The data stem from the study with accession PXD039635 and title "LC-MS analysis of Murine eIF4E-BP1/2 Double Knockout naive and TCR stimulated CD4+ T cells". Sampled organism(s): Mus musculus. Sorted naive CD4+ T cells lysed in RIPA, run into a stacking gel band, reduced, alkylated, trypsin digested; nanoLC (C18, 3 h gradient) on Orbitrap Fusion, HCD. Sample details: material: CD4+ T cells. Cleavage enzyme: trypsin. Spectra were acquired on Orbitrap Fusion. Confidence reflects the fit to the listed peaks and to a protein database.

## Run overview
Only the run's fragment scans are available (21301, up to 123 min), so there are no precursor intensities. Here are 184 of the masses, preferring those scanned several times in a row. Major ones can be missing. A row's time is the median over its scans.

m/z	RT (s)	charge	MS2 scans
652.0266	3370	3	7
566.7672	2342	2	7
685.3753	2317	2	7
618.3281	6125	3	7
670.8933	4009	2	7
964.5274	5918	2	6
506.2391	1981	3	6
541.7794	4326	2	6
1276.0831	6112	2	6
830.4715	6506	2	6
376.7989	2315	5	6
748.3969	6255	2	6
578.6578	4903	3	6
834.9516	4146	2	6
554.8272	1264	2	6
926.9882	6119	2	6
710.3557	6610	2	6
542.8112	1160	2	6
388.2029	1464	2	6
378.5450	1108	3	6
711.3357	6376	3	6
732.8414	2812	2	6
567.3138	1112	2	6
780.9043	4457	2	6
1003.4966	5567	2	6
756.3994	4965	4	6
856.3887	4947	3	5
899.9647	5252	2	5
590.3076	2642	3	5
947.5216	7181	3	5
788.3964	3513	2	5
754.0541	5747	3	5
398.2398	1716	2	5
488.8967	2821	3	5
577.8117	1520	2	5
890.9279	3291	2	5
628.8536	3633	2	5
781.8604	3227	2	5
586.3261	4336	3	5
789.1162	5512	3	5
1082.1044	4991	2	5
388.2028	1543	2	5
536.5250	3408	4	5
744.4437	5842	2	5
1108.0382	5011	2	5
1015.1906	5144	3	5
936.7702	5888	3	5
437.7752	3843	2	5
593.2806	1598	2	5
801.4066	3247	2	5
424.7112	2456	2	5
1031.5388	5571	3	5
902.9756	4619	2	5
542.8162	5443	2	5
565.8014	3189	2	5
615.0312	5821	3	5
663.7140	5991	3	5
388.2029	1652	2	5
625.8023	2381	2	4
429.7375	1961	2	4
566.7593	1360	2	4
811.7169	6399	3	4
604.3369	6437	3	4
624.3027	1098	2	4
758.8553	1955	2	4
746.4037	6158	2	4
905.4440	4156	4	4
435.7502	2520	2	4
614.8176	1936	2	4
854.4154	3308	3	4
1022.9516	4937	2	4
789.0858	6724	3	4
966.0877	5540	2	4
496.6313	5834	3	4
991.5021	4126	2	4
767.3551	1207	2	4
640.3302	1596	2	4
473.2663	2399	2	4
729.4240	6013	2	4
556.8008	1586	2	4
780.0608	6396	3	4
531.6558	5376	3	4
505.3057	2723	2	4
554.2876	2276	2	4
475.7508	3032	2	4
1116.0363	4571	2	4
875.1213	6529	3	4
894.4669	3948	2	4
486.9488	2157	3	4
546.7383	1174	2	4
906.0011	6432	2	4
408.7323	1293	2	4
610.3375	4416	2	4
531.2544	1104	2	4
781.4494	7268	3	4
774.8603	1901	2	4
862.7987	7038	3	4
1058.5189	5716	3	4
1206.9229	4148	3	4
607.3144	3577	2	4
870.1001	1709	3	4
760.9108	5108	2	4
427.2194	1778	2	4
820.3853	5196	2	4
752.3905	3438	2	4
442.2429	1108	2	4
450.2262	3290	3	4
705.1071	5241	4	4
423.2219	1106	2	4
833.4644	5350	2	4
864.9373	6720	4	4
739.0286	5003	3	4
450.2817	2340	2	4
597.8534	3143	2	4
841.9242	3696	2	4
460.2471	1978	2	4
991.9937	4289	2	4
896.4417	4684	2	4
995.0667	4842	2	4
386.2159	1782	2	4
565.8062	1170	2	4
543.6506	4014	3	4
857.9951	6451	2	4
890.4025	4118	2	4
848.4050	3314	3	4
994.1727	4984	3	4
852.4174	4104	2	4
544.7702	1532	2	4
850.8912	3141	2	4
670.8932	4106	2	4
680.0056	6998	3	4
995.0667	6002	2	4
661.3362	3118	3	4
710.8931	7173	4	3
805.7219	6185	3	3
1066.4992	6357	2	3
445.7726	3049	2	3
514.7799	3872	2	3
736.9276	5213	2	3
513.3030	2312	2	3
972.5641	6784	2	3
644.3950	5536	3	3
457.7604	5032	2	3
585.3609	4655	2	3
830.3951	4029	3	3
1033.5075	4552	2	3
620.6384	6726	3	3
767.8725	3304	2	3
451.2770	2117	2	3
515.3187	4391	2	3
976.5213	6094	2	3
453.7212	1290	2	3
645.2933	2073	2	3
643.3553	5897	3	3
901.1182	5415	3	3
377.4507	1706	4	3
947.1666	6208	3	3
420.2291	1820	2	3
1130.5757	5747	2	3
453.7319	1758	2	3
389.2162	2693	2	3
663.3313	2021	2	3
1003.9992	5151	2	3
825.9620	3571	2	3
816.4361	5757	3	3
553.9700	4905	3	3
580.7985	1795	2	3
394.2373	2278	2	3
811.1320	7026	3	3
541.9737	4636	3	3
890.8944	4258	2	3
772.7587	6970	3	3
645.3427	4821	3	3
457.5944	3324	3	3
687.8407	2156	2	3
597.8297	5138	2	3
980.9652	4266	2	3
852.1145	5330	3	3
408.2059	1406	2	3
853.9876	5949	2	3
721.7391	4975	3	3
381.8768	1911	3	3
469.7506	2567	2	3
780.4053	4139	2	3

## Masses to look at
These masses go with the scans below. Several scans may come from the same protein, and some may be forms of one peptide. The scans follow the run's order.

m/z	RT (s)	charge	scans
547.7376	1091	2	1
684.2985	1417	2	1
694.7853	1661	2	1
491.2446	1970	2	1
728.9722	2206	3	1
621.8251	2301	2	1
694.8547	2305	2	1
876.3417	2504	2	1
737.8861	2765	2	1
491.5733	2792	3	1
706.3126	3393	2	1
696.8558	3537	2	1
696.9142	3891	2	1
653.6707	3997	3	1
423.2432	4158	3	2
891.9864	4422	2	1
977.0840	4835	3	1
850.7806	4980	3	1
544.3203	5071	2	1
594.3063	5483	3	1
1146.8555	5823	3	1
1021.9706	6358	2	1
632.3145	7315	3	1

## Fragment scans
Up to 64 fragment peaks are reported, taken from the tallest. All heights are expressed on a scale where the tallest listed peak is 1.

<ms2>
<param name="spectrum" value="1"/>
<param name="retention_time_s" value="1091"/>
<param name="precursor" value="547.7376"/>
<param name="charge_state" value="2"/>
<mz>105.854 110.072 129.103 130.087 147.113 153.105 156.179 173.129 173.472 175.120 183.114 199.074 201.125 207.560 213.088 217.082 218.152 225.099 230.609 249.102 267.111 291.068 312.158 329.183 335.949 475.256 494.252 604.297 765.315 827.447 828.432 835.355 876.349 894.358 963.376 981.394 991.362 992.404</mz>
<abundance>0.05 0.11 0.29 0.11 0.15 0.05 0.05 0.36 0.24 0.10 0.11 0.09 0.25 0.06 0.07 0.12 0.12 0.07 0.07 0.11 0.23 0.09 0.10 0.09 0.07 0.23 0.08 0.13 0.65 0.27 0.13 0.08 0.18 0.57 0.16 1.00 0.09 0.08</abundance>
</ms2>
Assignments:
y1-18: 129.103
y1-17: 130.087
y1: 147.113
a2: 173.129
b2-18: 183.114
int SE-18: 199.074
b2: 201.125
int SE: 217.082
y2: 218.152
int EC(+58.01): 291.068
b3-18: 312.158
y3-17: 329.183
y4: 475.256
y5: 604.297
y6: 765.315
y7-18: 876.349
y7: 894.358
y8-18: 963.376
y8: 981.394
Candidate peptides: {"LSEC(+58.01)EEQAK": "99%"}
Protein: Staphylococcal nuclease domain-containing protein 1 (Snd1, Q78PY7)

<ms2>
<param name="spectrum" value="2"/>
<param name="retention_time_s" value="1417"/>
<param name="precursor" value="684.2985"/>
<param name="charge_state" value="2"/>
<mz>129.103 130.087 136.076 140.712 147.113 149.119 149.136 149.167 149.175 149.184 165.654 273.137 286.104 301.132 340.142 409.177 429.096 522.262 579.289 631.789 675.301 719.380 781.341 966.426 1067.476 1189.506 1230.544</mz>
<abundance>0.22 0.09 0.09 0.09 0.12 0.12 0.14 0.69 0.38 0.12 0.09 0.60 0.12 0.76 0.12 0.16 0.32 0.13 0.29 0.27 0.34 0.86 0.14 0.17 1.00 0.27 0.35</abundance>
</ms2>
Assignments:
y1-18: 129.103
y1-17: 130.087
imm Y: 136.076
y1: 147.113
a2: 273.137
b2: 301.132
y3: 409.177
y4: 522.262
y5: 579.289
precursor-18^2+: 675.301
y7: 781.341
y9: 966.426
y10: 1067.476
y11: 1230.544
Candidate peptides: {"HYTNASDGLC(+58.01)TK": "99%"}
Protein: Proto-oncogene tyrosine-protein kinase LCK (Lck, P06240)

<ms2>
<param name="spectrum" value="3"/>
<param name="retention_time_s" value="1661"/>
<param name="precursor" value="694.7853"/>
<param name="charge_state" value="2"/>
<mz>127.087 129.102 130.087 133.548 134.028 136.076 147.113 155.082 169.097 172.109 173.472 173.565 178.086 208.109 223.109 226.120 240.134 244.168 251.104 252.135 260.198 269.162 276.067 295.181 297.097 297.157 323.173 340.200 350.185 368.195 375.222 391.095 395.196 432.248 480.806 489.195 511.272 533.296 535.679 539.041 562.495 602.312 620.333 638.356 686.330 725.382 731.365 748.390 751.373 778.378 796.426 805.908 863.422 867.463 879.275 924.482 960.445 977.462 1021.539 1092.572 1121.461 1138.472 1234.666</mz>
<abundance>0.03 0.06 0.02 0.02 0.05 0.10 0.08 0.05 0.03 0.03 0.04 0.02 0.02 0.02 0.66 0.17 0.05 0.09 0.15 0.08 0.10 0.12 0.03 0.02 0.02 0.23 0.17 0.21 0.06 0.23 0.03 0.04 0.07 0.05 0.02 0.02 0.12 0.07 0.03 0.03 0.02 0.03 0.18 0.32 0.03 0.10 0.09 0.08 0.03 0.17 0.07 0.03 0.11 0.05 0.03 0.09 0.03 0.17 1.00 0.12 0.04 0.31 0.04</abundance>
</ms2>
Assignments:
y1-18: 129.102
y1-17: 130.087
imm Y: 136.076
y1: 147.113
a2: 223.109
b2: 251.104
y2: 260.198
y3: 375.222
int C(+58.01)ND: 391.095
y4: 432.248
y5: 533.296
y6-18: 602.312
y6: 620.333
y7-17: 731.365
y7: 748.390
y8: 863.422
y9-17: 960.445
y9: 977.462
y10-17: 1121.461
y10: 1138.472
Candidate peptides: {"SYC(+58.01)NDQSTGDIK": "99%"}
Protein: Hypoxanthine-guanine phosphoribosyltransferase (Hprt1, P00493)
Probable co-eluting peptide: GPAAAPGAASPPAEPK [z=2] - b2 155.082, b3 226.120, y2 244.168, b4 297.157, b5 368.195, y6 638.356, b10 751.373, y8 796.426, y9 867.463, y10 924.482, y11 1021.539, y12 1092.572

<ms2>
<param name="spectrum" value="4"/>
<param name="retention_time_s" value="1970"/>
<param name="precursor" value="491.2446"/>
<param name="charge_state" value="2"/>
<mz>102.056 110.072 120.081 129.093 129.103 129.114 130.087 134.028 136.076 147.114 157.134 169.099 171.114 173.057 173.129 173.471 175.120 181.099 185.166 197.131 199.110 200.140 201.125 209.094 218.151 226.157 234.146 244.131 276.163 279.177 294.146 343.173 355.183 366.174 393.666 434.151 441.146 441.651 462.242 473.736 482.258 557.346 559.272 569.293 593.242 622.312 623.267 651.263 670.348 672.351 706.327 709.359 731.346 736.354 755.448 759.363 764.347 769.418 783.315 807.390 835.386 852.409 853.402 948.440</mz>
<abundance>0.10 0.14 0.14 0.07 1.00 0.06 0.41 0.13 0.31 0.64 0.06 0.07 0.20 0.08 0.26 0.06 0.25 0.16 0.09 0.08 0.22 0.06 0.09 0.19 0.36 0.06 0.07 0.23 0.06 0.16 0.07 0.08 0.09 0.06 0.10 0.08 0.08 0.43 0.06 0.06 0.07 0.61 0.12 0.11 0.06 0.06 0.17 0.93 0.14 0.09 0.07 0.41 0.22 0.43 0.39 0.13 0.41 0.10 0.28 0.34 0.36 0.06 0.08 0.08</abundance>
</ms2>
Assignments:
imm E: 102.056
imm F: 120.081
y1-18: 129.103
a1: 129.114
y1-17: 130.087
y1: 147.114
y2-18: 200.140
y2-17: 201.125
y2: 218.151
b3: 343.173
a5: 623.267
b5: 651.263
a6: 736.354
b6: 764.347
y7-18: 807.390
b7: 835.386
Candidate peptides: {"RGEFC(+58.01)IAK": "90%"}
Protein: Staphylococcal nuclease domain-containing protein 1 (Snd1, Q78PY7)

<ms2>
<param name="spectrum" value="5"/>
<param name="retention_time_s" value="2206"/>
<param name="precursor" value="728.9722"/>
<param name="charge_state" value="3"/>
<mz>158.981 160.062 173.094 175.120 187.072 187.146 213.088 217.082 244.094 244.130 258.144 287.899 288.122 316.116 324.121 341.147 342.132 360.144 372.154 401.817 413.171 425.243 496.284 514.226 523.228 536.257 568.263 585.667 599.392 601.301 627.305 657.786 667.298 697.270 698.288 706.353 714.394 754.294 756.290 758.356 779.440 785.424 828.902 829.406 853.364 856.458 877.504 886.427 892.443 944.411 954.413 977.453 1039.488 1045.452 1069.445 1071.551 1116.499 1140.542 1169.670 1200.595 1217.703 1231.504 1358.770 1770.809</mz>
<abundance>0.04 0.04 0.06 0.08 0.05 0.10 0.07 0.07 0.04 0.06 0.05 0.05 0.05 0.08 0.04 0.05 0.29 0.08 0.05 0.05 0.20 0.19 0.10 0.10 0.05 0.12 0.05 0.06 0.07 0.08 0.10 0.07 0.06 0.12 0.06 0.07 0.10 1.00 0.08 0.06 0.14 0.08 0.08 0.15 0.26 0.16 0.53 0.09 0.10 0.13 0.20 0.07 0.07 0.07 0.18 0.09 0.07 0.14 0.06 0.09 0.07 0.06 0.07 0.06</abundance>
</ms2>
Assignments:
y1: 175.120
int GET: 288.122
int EEG: 316.116
b4: 372.154
b10-18^2+: 514.226
b10^2+: 523.228
y4: 536.257
b13-18^2+: 657.786
y5: 697.270
y6: 754.294
y7: 853.364
b9: 944.411
y8: 954.413
b10: 1045.452
y9: 1069.445
b11: 1116.499
b12: 1231.504
Candidate peptides: {"AGNEKEEGETADTVGC(+58.01)C(+58.01)SLR": "99%"}
Protein: DNA topoisomerase 1 (Top1, Q04750)

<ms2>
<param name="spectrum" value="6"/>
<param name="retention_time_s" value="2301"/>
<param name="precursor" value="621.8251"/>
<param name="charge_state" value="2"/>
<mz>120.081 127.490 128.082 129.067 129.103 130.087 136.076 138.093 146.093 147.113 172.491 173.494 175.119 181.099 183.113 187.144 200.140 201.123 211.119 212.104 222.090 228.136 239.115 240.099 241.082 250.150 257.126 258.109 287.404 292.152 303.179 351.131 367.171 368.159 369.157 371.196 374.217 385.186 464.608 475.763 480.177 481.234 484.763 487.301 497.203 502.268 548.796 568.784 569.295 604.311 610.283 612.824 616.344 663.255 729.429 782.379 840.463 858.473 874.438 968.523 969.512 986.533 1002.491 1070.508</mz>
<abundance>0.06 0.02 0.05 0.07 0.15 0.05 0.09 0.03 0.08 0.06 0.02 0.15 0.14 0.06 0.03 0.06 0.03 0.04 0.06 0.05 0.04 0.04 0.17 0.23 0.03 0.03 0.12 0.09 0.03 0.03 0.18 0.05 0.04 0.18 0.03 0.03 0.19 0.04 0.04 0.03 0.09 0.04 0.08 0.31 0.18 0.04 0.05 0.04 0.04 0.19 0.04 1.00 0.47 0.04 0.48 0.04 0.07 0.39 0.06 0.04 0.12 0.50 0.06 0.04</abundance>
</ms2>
Assignments:
int AG: 129.067
y1: 175.119
b2-18: 239.115
b2-17: 240.099
b2: 257.126
int QE: 258.109
y3: 303.179
b3-18: 367.171
b3-17: 368.159
int QEL: 371.196
y4: 374.217
b3: 385.186
y9-18^2+: 484.763
y5: 487.301
b4-17: 497.203
y10-18^2+: 548.796
b5-17: 610.283
precursor-18^2+: 612.824
y6: 616.344
y7: 729.429
y8-18: 840.463
y8: 858.473
y9-18: 968.523
y9-17: 969.512
y9: 986.533
Candidate peptides: {"QQQELELAGAR": "99%"}
Protein: Rho guanine nucleotide exchange factor 18 (Arhgef18, Q6P9R4)

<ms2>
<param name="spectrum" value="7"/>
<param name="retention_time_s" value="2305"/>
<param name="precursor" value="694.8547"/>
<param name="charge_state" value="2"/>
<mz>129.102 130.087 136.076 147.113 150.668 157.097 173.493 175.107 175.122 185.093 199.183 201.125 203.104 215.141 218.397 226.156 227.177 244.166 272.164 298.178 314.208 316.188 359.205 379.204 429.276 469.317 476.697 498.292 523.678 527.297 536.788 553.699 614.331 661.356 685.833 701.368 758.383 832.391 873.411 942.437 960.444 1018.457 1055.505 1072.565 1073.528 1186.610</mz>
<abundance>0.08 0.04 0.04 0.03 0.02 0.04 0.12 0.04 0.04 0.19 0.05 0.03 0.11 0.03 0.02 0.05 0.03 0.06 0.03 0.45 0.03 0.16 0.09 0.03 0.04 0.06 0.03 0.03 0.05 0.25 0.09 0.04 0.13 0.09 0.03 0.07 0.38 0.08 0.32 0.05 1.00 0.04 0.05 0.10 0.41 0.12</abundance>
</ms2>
Assignments:
a2: 175.107
y1: 175.122
b2-18: 185.093
int LL-28: 199.183
int LS: 201.125
b2: 203.104
int TL: 215.141
int LL: 227.177
b3-18: 298.178
int LLS: 314.208
b3: 316.188
y3: 359.205
b4: 429.276
b5-18: 498.292
y5: 527.297
y6: 614.331
y7: 701.368
y8: 758.383
y9: 873.411
y10-18: 942.437
y10: 960.444
y11: 1073.528
y12: 1186.610
Candidate peptides: {"TTLLSDGSSPAPSR": "99%"}
Protein: Rho guanine nucleotide exchange factor 18 (Arhgef18, Q6P9R4)

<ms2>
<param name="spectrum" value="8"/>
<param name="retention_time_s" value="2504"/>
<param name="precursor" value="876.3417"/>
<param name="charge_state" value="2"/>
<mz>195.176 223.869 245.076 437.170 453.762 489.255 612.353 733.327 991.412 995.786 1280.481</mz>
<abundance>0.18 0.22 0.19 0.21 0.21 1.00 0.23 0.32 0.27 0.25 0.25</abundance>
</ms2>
Assignments:
b2: 245.076
y4: 489.255
y6: 733.327
y8: 991.412
y10: 1280.481
Candidate peptides: {"EDLNC(+58.01)QEEEDPMNK": "90%"}
Protein: Eukaryotic translation initiation factor 3 subunit G (Eif3g, Q9Z1D1)

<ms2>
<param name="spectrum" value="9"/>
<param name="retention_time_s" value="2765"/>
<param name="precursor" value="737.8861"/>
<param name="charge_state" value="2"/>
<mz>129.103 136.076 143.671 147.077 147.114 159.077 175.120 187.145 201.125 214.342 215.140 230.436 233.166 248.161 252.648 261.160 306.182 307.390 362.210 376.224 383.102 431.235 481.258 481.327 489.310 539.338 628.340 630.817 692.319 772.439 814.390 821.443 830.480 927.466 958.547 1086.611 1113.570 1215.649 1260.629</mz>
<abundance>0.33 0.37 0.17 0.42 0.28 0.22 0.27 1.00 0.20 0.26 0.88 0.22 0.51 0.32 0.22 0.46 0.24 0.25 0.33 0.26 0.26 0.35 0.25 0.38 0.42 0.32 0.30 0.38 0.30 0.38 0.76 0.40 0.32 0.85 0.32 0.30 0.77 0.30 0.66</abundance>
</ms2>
Assignments:
y1-18: 129.103
y1: 147.114
a2: 187.145
b2: 215.140
int LF-28: 233.166
y2: 248.161
int LF: 261.160
b3: 362.210
b4-18: 431.235
y4-18: 481.258
y11^2+: 630.817
y7: 814.390
y8: 927.466
b10: 1113.570
y11: 1260.629
Candidate peptides: {"TLFSVINNSHNTK": "99%"}
Protein: Sister chromatid cohesion protein PDS5 homolog A (Pds5a, Q6A026)

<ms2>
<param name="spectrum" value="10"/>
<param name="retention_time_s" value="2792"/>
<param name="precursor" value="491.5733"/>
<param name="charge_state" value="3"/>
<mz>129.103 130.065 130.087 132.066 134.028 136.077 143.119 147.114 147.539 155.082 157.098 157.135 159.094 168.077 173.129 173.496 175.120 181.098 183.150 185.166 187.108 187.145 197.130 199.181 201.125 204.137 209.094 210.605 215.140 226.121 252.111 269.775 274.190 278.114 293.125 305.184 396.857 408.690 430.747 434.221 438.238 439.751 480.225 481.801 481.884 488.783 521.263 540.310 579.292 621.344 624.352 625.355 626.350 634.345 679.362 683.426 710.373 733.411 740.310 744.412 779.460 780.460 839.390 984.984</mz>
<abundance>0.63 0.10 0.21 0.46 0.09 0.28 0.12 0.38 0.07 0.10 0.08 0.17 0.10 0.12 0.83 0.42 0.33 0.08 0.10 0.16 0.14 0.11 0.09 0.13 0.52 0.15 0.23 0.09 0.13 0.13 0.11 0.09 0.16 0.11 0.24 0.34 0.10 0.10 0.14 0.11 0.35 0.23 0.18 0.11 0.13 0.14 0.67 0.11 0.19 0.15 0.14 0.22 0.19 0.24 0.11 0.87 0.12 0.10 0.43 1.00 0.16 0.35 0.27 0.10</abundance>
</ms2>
Assignments:
y1-18: 129.103
y1-17: 130.087
y1: 147.114
y2-17: 187.108
a2: 201.125
y2: 204.137
y3: 305.184
y4: 434.221
b4: 480.225
y5: 521.263
b5: 579.292
y6: 634.345
y7: 733.411
b6: 740.310
b7: 839.390
Candidate peptides: {"DLNHVC(+58.01)VISETGK": "99%"}
Protein: Hypoxanthine-guanine phosphoribosyltransferase (Hprt1, P00493)

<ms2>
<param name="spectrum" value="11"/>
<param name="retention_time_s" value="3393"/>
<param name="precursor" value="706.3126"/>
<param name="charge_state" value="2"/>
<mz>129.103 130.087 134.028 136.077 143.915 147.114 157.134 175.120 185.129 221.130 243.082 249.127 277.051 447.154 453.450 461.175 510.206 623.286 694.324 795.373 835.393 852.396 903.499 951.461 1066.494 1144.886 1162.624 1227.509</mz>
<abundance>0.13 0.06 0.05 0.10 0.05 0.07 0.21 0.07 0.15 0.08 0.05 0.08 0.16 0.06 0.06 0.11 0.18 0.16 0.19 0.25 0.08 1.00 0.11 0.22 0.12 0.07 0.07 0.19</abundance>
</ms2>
Assignments:
a2: 157.134
y1: 175.120
b2: 185.129
int C(+58.01)D: 277.051
b4: 461.175
y4: 510.206
y5: 623.286
y6: 694.324
y7: 795.373
y8: 852.396
y9: 951.461
y10: 1066.494
y11: 1227.509
Candidate peptides: {"ALC(+58.01)DVGTAISC(+58.01)SR": "99%"}
Protein: Vitamin K epoxide reductase complex subunit 1 (Vkorc1, Q9CRC0)

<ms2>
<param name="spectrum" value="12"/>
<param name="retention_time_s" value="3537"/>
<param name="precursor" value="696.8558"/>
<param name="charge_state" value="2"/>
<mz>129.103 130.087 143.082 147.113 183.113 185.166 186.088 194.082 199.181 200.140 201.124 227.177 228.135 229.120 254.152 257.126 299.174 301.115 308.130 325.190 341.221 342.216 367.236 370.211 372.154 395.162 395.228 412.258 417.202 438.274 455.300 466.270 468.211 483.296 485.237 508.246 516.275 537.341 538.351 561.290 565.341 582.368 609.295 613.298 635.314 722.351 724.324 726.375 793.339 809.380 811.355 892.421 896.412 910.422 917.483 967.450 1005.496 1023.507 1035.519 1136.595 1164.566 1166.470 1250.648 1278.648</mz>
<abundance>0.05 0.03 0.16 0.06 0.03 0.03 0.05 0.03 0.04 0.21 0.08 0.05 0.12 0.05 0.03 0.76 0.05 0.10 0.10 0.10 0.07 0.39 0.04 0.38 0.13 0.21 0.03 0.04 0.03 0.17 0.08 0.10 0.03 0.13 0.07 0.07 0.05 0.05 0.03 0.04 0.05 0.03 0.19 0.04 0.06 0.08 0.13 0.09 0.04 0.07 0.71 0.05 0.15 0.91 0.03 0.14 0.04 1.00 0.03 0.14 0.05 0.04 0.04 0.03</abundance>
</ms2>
Assignments:
y1-18: 129.103
y1-17: 130.087
b2: 143.082
y1: 147.113
int LS-18: 183.113
int AN: 186.088
int IL-28: 199.181
int NI-28: 200.140
int LS: 201.124
int IL: 227.177
int NI: 228.135
b3: 257.126
int ANI: 299.174
y2: 308.130
int NIL: 341.221
a4: 342.216
b4: 370.211
y3: 395.162
int ANIL: 412.258
int SDTL: 417.202
a5: 455.300
b5-17: 466.270
b5: 483.296
y4: 508.246
b6-17: 565.341
b6: 582.368
y5: 609.295
y6: 724.324
y7-18: 793.339
y7: 811.355
y8-18: 892.421
y8: 910.422
y9-18: 1005.496
y9: 1023.507
y10: 1136.595
y11: 1250.648
Candidate peptides: {"AANILVSDTLSC(+58.01)K": "99%"}
Protein: Proto-oncogene tyrosine-protein kinase LCK (Lck, P06240)

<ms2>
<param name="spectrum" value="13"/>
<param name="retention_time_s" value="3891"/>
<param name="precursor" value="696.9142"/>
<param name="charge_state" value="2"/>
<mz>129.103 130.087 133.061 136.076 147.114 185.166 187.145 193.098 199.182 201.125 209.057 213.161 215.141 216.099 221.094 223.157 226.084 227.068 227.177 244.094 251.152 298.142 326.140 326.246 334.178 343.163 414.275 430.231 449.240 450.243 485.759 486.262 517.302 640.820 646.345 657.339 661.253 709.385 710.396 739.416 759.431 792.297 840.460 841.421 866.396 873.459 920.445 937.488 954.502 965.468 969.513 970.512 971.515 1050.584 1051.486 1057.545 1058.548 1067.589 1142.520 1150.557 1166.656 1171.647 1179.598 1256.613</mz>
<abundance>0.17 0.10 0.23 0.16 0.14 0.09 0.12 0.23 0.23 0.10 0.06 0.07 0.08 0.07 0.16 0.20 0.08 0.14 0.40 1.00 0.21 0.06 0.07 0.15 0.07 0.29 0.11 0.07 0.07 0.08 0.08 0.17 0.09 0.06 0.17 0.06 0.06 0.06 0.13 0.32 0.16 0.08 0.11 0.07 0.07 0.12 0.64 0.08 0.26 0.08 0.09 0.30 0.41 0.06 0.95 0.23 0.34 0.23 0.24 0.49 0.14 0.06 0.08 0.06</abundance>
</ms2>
Assignments:
y1-18: 129.103
y1-17: 130.087
y1: 147.114
a2: 199.182
b2: 227.177
b3: 326.246
y4: 414.275
y7: 739.416
y8: 840.460
y9-17: 937.488
y9: 954.502
y10: 1067.589
y11: 1166.656
Candidate peptides: {"ILVLNTPNNPLGK": "99%"}
Protein: Kynurenine--oxoglutarate transaminase 1 (Kyat1, Q8BTY1)

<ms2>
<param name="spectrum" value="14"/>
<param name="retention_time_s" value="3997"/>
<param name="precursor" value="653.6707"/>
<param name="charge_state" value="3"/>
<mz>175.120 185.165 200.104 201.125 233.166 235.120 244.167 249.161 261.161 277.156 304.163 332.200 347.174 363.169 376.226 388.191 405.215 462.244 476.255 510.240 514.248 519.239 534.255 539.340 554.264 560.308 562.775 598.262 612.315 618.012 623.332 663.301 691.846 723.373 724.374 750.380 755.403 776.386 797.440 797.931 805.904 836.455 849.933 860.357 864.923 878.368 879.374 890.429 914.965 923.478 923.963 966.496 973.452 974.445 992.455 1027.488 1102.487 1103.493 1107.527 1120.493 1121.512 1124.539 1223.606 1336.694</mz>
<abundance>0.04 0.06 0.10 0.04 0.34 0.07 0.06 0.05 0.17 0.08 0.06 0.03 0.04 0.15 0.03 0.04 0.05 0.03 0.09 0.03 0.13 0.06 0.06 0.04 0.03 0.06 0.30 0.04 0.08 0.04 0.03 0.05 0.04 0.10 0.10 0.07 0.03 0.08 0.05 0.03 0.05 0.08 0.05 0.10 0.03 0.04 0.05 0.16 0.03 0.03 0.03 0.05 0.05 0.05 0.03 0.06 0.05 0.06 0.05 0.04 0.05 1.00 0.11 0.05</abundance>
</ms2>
Assignments:
y1: 175.120
int AQ: 200.104
a2: 233.166
int PH: 235.120
int YL-28: 249.161
b2: 261.161
int YL: 277.156
y2: 304.163
b3: 332.200
int FAQ: 347.174
int AQY: 363.169
int YLV: 376.226
int QYL: 405.215
int AQYL: 476.255
int FAQY: 510.240
y8^2+: 514.248
y4: 534.255
y9-17^2+: 554.264
y9^2+: 562.775
y10^2+: 612.315
b5: 623.332
y5: 663.301
y12^2+: 750.380
b13-17^2+: 755.403
y6: 776.386
y13-17^2+: 805.904
y14^2+: 849.933
y7: 890.429
y15-17^2+: 914.965
y15^2+: 923.478
y8: 1027.488
y9-17: 1107.527
y9: 1124.539
y10: 1223.606
y11: 1336.694
Candidate peptides: {"IFAQYLVPHNLETEER": "99%"}
Protein: Sister chromatid cohesion protein PDS5 homolog A (Pds5a, Q6A026)
Probable co-eluting peptide: EDTNRFDLELYNEAVK [z=3] - y5 560.308, y6 723.373, y7 836.455, b7 878.368, b9 1120.493

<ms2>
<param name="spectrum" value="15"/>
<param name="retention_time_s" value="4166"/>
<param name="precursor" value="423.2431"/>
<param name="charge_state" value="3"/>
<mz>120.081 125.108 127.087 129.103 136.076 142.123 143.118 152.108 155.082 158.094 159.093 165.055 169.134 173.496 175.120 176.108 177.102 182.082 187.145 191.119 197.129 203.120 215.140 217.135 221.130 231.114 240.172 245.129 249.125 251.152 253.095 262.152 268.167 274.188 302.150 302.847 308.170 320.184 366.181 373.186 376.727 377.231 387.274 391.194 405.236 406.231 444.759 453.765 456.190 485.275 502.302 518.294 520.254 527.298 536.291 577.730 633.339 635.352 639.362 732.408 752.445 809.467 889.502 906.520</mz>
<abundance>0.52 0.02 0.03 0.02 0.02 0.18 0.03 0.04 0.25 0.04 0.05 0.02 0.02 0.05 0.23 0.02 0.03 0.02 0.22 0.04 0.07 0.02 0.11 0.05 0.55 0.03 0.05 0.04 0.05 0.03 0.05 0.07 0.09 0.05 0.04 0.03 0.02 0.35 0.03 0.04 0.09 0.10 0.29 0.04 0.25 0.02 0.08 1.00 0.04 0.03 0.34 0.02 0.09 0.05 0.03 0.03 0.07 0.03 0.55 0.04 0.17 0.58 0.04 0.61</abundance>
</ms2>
Assignments:
imm F: 120.081
int PG-28: 127.087
int PG: 155.082
y1-17: 158.094
y1: 175.120
a2: 187.145
b2-18: 197.129
b2: 215.140
int FP-28: 217.135
int TF-28: 221.130
int TF-18: 231.114
int FP: 245.129
int TF: 249.125
int LH: 251.152
int HD: 253.095
int PGL: 268.167
y2: 274.188
int FPG: 302.150
y8^3+: 302.847
y5^2+: 320.184
int LHD: 366.181
y6^2+: 376.727
y3: 387.274
y7^2+: 405.236
y8-18^2+: 444.759
y8^2+: 453.765
y4-17: 485.275
y4: 502.302
y9-18^2+: 518.294
int PGLHD: 520.254
y9^2+: 527.298
int PGLHDL: 633.339
y5: 639.362
y6: 752.445
y7: 809.467
y8-17: 889.502
y8: 906.520
Candidate peptides: {"ITFPGLHDLVR": "99%"}
Protein: Proto-oncogene tyrosine-protein kinase LCK (Lck, P06240)

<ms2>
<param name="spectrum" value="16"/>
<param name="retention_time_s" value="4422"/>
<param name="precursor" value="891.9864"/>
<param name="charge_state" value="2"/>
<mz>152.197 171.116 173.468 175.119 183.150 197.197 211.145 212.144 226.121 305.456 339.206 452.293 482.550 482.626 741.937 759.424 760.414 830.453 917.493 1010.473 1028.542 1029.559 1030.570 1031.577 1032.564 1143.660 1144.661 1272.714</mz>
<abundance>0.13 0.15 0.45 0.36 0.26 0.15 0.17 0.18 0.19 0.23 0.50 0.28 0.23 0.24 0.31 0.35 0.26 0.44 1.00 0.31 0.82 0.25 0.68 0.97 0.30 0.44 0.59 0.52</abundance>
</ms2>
Assignments:
y1: 175.119
int PIQ: 339.206
int PIQL: 452.293
y6: 759.424
y7: 830.453
y8: 917.493
y9: 1030.570
y10: 1143.660
y10 isotope: 1144.661
Candidate peptides: {"SDVPIQLLSATNQIQR": "90%"}
Protein: Rho guanine nucleotide exchange factor 18 (Arhgef18, Q6P9R4)

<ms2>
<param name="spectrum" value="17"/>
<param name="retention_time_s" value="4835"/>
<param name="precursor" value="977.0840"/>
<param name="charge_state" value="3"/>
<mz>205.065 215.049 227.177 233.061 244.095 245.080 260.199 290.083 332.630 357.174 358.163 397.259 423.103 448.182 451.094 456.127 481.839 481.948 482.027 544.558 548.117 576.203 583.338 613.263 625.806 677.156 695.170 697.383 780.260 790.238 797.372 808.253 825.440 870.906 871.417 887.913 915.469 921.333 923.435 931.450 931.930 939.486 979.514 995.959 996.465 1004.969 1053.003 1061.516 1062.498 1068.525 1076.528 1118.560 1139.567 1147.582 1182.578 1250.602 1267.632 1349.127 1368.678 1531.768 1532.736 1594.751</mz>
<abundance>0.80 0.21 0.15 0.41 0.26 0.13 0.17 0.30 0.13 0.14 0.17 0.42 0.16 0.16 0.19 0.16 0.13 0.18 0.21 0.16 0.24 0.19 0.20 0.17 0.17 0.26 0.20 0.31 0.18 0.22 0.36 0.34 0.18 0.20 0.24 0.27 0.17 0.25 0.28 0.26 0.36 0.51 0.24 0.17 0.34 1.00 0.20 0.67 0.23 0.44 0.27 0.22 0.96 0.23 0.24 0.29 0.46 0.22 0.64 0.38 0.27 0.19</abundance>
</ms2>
Assignments:
a2: 205.065
b2-18: 215.049
int LI: 227.177
b2: 233.061
int NE: 244.095
int DE: 245.080
y2: 260.199
b3: 290.083
int DEL: 358.163
y3: 397.259
a4: 423.103
b4: 451.094
b5-18: 548.117
y4: 583.338
y10-17^2+: 625.806
b6-18: 677.156
b6: 695.170
y5: 697.383
a7: 780.260
b7-18: 790.238
b7: 808.253
y6: 825.440
y14^2+: 887.913
b8: 921.333
y7: 939.486
y16-18^2+: 995.959
y16-17^2+: 996.465
y16^2+: 1004.969
y17-17^2+: 1053.003
y17^2+: 1061.516
y8: 1068.525
y9: 1139.567
y19^2+: 1182.578
y10-17: 1250.602
y10: 1267.632
y11: 1368.678
Candidate peptides: {"C(+58.01)AGC(+58.01)DELIFSNEYTQAENQNWHLK": "99%"}
Protein: Testin (Tes, P47226)

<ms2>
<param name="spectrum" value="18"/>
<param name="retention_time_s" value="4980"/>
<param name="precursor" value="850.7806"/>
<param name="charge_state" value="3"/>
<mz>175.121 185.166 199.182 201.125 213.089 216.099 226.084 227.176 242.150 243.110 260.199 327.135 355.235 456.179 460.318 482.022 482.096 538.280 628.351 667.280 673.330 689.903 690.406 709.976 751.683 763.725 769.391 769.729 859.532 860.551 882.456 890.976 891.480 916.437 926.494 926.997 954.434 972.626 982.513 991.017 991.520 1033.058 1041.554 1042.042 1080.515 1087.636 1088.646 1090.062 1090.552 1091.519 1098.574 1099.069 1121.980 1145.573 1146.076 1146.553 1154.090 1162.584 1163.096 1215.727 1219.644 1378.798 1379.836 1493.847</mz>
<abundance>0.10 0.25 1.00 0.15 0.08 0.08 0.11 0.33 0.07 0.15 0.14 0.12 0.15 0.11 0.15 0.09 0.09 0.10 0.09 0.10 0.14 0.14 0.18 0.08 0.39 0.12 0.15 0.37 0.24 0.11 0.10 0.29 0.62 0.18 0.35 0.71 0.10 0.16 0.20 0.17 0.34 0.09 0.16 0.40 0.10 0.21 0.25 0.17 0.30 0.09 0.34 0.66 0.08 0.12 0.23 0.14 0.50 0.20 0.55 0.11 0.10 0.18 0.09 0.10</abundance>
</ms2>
Assignments:
a2: 199.182
int LS: 201.125
int NT: 216.099
b2: 227.176
int IQ: 242.150
int QN: 243.110
y2: 260.199
b3: 355.235
y4: 460.318
y12^2+: 689.903
y12^2+ isotope: 690.406
y8: 859.532
y16-17^2+: 882.456
y16^2+: 890.976
y17^2+: 926.494
y17^2+ isotope: 926.997
y9: 972.626
y18-17^2+: 982.513
y18^2+: 991.017
y18^2+ isotope: 991.520
y19^2+: 1041.554
b20-18^2+: 1080.515
y10: 1087.636
y10 isotope: 1088.646
y20-17^2+: 1090.062
y20^2+: 1098.574
y20^2+ isotope: 1099.069
b21^2+: 1146.076
y21-17^2+: 1154.090
y21^2+: 1162.584
y11: 1215.727
y12: 1378.798
y13: 1493.847
Candidate peptides: {"IIQNTEAGTEDYKDLSQALSLIK": "99%"}
Protein: Rho guanine nucleotide exchange factor 18 (Arhgef18, Q6P9R4)

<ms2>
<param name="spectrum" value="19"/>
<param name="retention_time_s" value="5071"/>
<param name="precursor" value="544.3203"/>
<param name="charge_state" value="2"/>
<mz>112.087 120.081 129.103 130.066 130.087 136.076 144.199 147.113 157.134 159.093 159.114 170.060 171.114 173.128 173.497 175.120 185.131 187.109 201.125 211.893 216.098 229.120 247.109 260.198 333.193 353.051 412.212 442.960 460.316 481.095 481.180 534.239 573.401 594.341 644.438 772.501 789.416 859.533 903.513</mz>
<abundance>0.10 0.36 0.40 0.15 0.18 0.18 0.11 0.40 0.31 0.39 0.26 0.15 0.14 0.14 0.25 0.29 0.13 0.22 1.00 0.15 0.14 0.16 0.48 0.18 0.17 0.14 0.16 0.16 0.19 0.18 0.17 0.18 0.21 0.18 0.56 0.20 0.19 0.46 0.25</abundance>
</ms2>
Relative to scan 18, the neutral mass is about 1462.69 Da lighter. Shared peaks include that scan's y2, y4 and y8.
Assignments:
y1-18: 129.103
y1-17: 130.087
y1: 147.113
a2: 201.125
b2: 229.120
y2: 260.198
y4: 460.316
y5: 573.401
y6: 644.438
y7: 772.501
y8: 859.533
Candidate peptides: {"DLSQALSLIK": "99%"}
Protein: Rho guanine nucleotide exchange factor 18 (Arhgef18, Q6P9R4)

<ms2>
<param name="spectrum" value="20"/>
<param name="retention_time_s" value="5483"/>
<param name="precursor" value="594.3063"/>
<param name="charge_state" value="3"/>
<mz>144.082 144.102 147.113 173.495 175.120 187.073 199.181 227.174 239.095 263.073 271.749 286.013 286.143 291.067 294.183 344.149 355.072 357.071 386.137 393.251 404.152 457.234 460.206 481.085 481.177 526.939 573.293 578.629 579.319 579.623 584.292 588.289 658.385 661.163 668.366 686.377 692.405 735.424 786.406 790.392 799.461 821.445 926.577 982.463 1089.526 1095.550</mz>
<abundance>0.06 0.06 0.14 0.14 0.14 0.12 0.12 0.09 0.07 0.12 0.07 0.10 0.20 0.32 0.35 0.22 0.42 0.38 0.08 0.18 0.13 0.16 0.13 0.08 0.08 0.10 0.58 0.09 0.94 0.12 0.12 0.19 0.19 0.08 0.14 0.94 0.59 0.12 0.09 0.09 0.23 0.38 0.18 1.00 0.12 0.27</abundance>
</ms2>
Assignments:
y1: 147.113
int GE: 187.073
int C(+58.01)E-28: 263.073
int GEV: 286.143
int C(+58.01)E: 291.067
y2: 294.183
int DDI: 344.149
y3: 393.251
int IC(+58.01)E: 404.152
int DDII: 457.234
b4: 460.206
b5: 573.293
y5: 579.319
a6: 658.385
b6-18: 668.366
b6: 686.377
y6: 692.405
b7: 799.461
y7: 821.445
y8: 982.463
b9: 1089.526
y9: 1095.550
Candidate peptides: {"TKDDIIIC(+58.01)EIGEVFK": "99%"}
Protein: Sorting and assembly machinery component 50 homolog (Samm50, Q8BGH2)

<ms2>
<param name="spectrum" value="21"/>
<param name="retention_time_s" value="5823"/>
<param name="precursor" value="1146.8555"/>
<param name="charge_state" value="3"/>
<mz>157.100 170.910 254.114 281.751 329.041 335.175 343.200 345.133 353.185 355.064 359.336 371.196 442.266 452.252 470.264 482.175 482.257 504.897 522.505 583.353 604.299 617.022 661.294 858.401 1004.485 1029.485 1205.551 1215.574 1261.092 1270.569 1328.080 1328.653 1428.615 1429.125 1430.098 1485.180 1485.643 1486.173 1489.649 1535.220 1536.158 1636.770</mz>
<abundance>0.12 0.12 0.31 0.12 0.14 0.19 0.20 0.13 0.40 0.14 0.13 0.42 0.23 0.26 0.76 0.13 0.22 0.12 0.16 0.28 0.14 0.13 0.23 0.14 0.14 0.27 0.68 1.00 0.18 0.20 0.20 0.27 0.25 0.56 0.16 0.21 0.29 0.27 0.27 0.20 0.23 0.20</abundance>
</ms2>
Assignments:
a2: 157.100
b3-18: 254.114
a4: 343.200
b4-18: 353.185
b4: 371.196
b5-18: 452.252
b5: 470.264
b6: 583.353
y8: 1004.485
b10: 1029.485
y20^2+: 1205.551
y10: 1215.574
y21-18^2+: 1261.092
y11: 1328.653
y24^2+: 1428.615
y24^2+ isotope: 1429.125
y25^2+: 1485.180
y12: 1489.649
y13: 1636.770
Candidate peptides: {"SPSVVISDDEPGYDLDLFC(+58.01)IPNHYAEDLEK": "90%"}
Protein: Hypoxanthine-guanine phosphoribosyltransferase (Hprt1, P00493)

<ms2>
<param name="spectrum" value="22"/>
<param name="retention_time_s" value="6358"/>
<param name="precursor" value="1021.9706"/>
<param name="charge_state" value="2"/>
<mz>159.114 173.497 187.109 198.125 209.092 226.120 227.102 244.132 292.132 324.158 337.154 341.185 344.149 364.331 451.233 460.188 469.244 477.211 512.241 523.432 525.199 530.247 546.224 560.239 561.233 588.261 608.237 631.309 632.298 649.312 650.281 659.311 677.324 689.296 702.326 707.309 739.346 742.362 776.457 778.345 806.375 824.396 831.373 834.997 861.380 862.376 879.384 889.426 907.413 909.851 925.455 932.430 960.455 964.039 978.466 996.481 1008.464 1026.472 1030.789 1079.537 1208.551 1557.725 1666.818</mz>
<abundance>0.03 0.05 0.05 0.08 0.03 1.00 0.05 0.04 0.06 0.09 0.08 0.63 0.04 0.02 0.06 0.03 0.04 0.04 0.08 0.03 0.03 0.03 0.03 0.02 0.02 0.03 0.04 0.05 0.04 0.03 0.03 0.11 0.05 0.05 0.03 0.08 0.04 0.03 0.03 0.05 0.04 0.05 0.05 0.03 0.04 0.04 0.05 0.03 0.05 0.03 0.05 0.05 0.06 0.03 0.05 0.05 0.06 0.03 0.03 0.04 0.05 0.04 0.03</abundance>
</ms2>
Assignments:
a2: 159.114
b2: 187.109
y2-18: 226.120
y2-17: 227.102
y2: 244.132
y3-17: 324.158
y3: 341.185
int LDD: 344.149
y4-18: 451.233
y4: 469.244
int GQYQ: 477.211
b5-18: 512.241
int DDFF: 525.199
b5: 530.247
y5: 632.298
b6-18: 659.311
b6: 677.324
b7-18: 806.375
b7: 824.396
b8-18: 907.413
b8: 925.455
b9-18: 978.466
b9: 996.481
b11-18: 1208.551
Candidate peptides: {"SVLDDFFTATEGQYQPQP": "99%"}
Protein: Proto-oncogene tyrosine-protein kinase LCK (Lck, P06240)

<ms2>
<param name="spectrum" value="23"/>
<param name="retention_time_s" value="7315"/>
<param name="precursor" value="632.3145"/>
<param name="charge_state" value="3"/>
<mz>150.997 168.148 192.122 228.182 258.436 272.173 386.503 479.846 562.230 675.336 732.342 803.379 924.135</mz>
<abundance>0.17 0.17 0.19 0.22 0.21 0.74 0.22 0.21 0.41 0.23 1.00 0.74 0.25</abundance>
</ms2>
Assignments:
y2: 272.173
y4: 562.230
y6: 732.342
y7: 803.379
Candidate peptides: {"ETC(+58.01)LITFLLAGIEC(+58.01)PR": "90%"}
Protein: Staphylococcal nuclease domain-containing protein 1 (Snd1, Q78PY7)

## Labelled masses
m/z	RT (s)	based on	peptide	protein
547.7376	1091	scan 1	LSEC(+58.01)EEQAK	Snd1
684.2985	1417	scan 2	HYTNASDGLC(+58.01)TK	Lck
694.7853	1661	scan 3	SYC(+58.01)NDQSTGDIK	Hprt1
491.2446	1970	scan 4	RGEFC(+58.01)IAK	Snd1
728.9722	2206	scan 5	AGNEKEEGETADTVGC(+58.01)C(+58.01)SLR	Top1
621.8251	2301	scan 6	QQQELELAGAR	Arhgef18
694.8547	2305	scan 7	TTLLSDGSSPAPSR	Arhgef18
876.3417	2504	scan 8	EDLNC(+58.01)QEEEDPMNK	Eif3g
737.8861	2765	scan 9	TLFSVINNSHNTK	Pds5a
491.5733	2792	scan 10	DLNHVC(+58.01)VISETGK	Hprt1
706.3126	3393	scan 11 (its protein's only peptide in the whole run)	ALC(+58.01)DVGTAISC(+58.01)SR	Vkorc1 (rests on one peptide)
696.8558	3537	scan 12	AANILVSDTLSC(+58.01)K	Lck
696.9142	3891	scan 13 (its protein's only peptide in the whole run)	ILVLNTPNNPLGK	Kyat1 (rests on one peptide)
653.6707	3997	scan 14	IFAQYLVPHNLETEER	Pds5a
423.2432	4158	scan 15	ITFPGLHDLVR	Lck
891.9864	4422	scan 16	SDVPIQLLSATNQIQR	Arhgef18
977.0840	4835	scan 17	C(+58.01)AGC(+58.01)DELIFSNEYTQAENQNWHLK	Tes
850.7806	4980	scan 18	IIQNTEAGTEDYKDLSQALSLIK	Arhgef18
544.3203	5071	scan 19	DLSQALSLIK	Arhgef18
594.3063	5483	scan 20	TKDDIIIC(+58.01)EIGEVFK	Samm50
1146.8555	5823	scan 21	SPSVVISDDEPGYDLDLFC(+58.01)IPNHYAEDLEK	Hprt1
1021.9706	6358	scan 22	SVLDDFFTATEGQYQPQP	Lck
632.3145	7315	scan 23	ETC(+58.01)LITFLLAGIEC(+58.01)PR	Snd1

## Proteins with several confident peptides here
- Scans 1, 4 and 23: 3 peptides of Staphylococcal nuclease domain-containing protein 1 (Snd1, Q78PY7). These scans cover residues 149-157, 547-562 and 732-739 of its 910 residues.
- Scans 2, 12, 15 and 22: 4 peptides of Proto-oncogene tyrosine-protein kinase LCK (Lck, P06240). These scans cover residues 197-219, 367-379 and 492-509 of its 509 residues.
- Scans 3, 10 and 21: 3 peptides of Hypoxanthine-guanine phosphoribosyltransferase (Hprt1, P00493). These scans cover residues 5-34, 104-115 and 201-213 of its 218 residues.
- Scans 6, 7, 16, 18 and 19: 5 peptides of Rho guanine nucleotide exchange factor 18 (Arhgef18, Q6P9R4). These scans cover residues 368-381, 651-673, 1115-1125 and 1259-1274 of its 1405 residues.
- Scans 9 and 14: 2 peptides of Sister chromatid cohesion protein PDS5 homolog A (Pds5a, Q6A026). These scans cover residues 169-181 and 467-482 of its 1332 residues.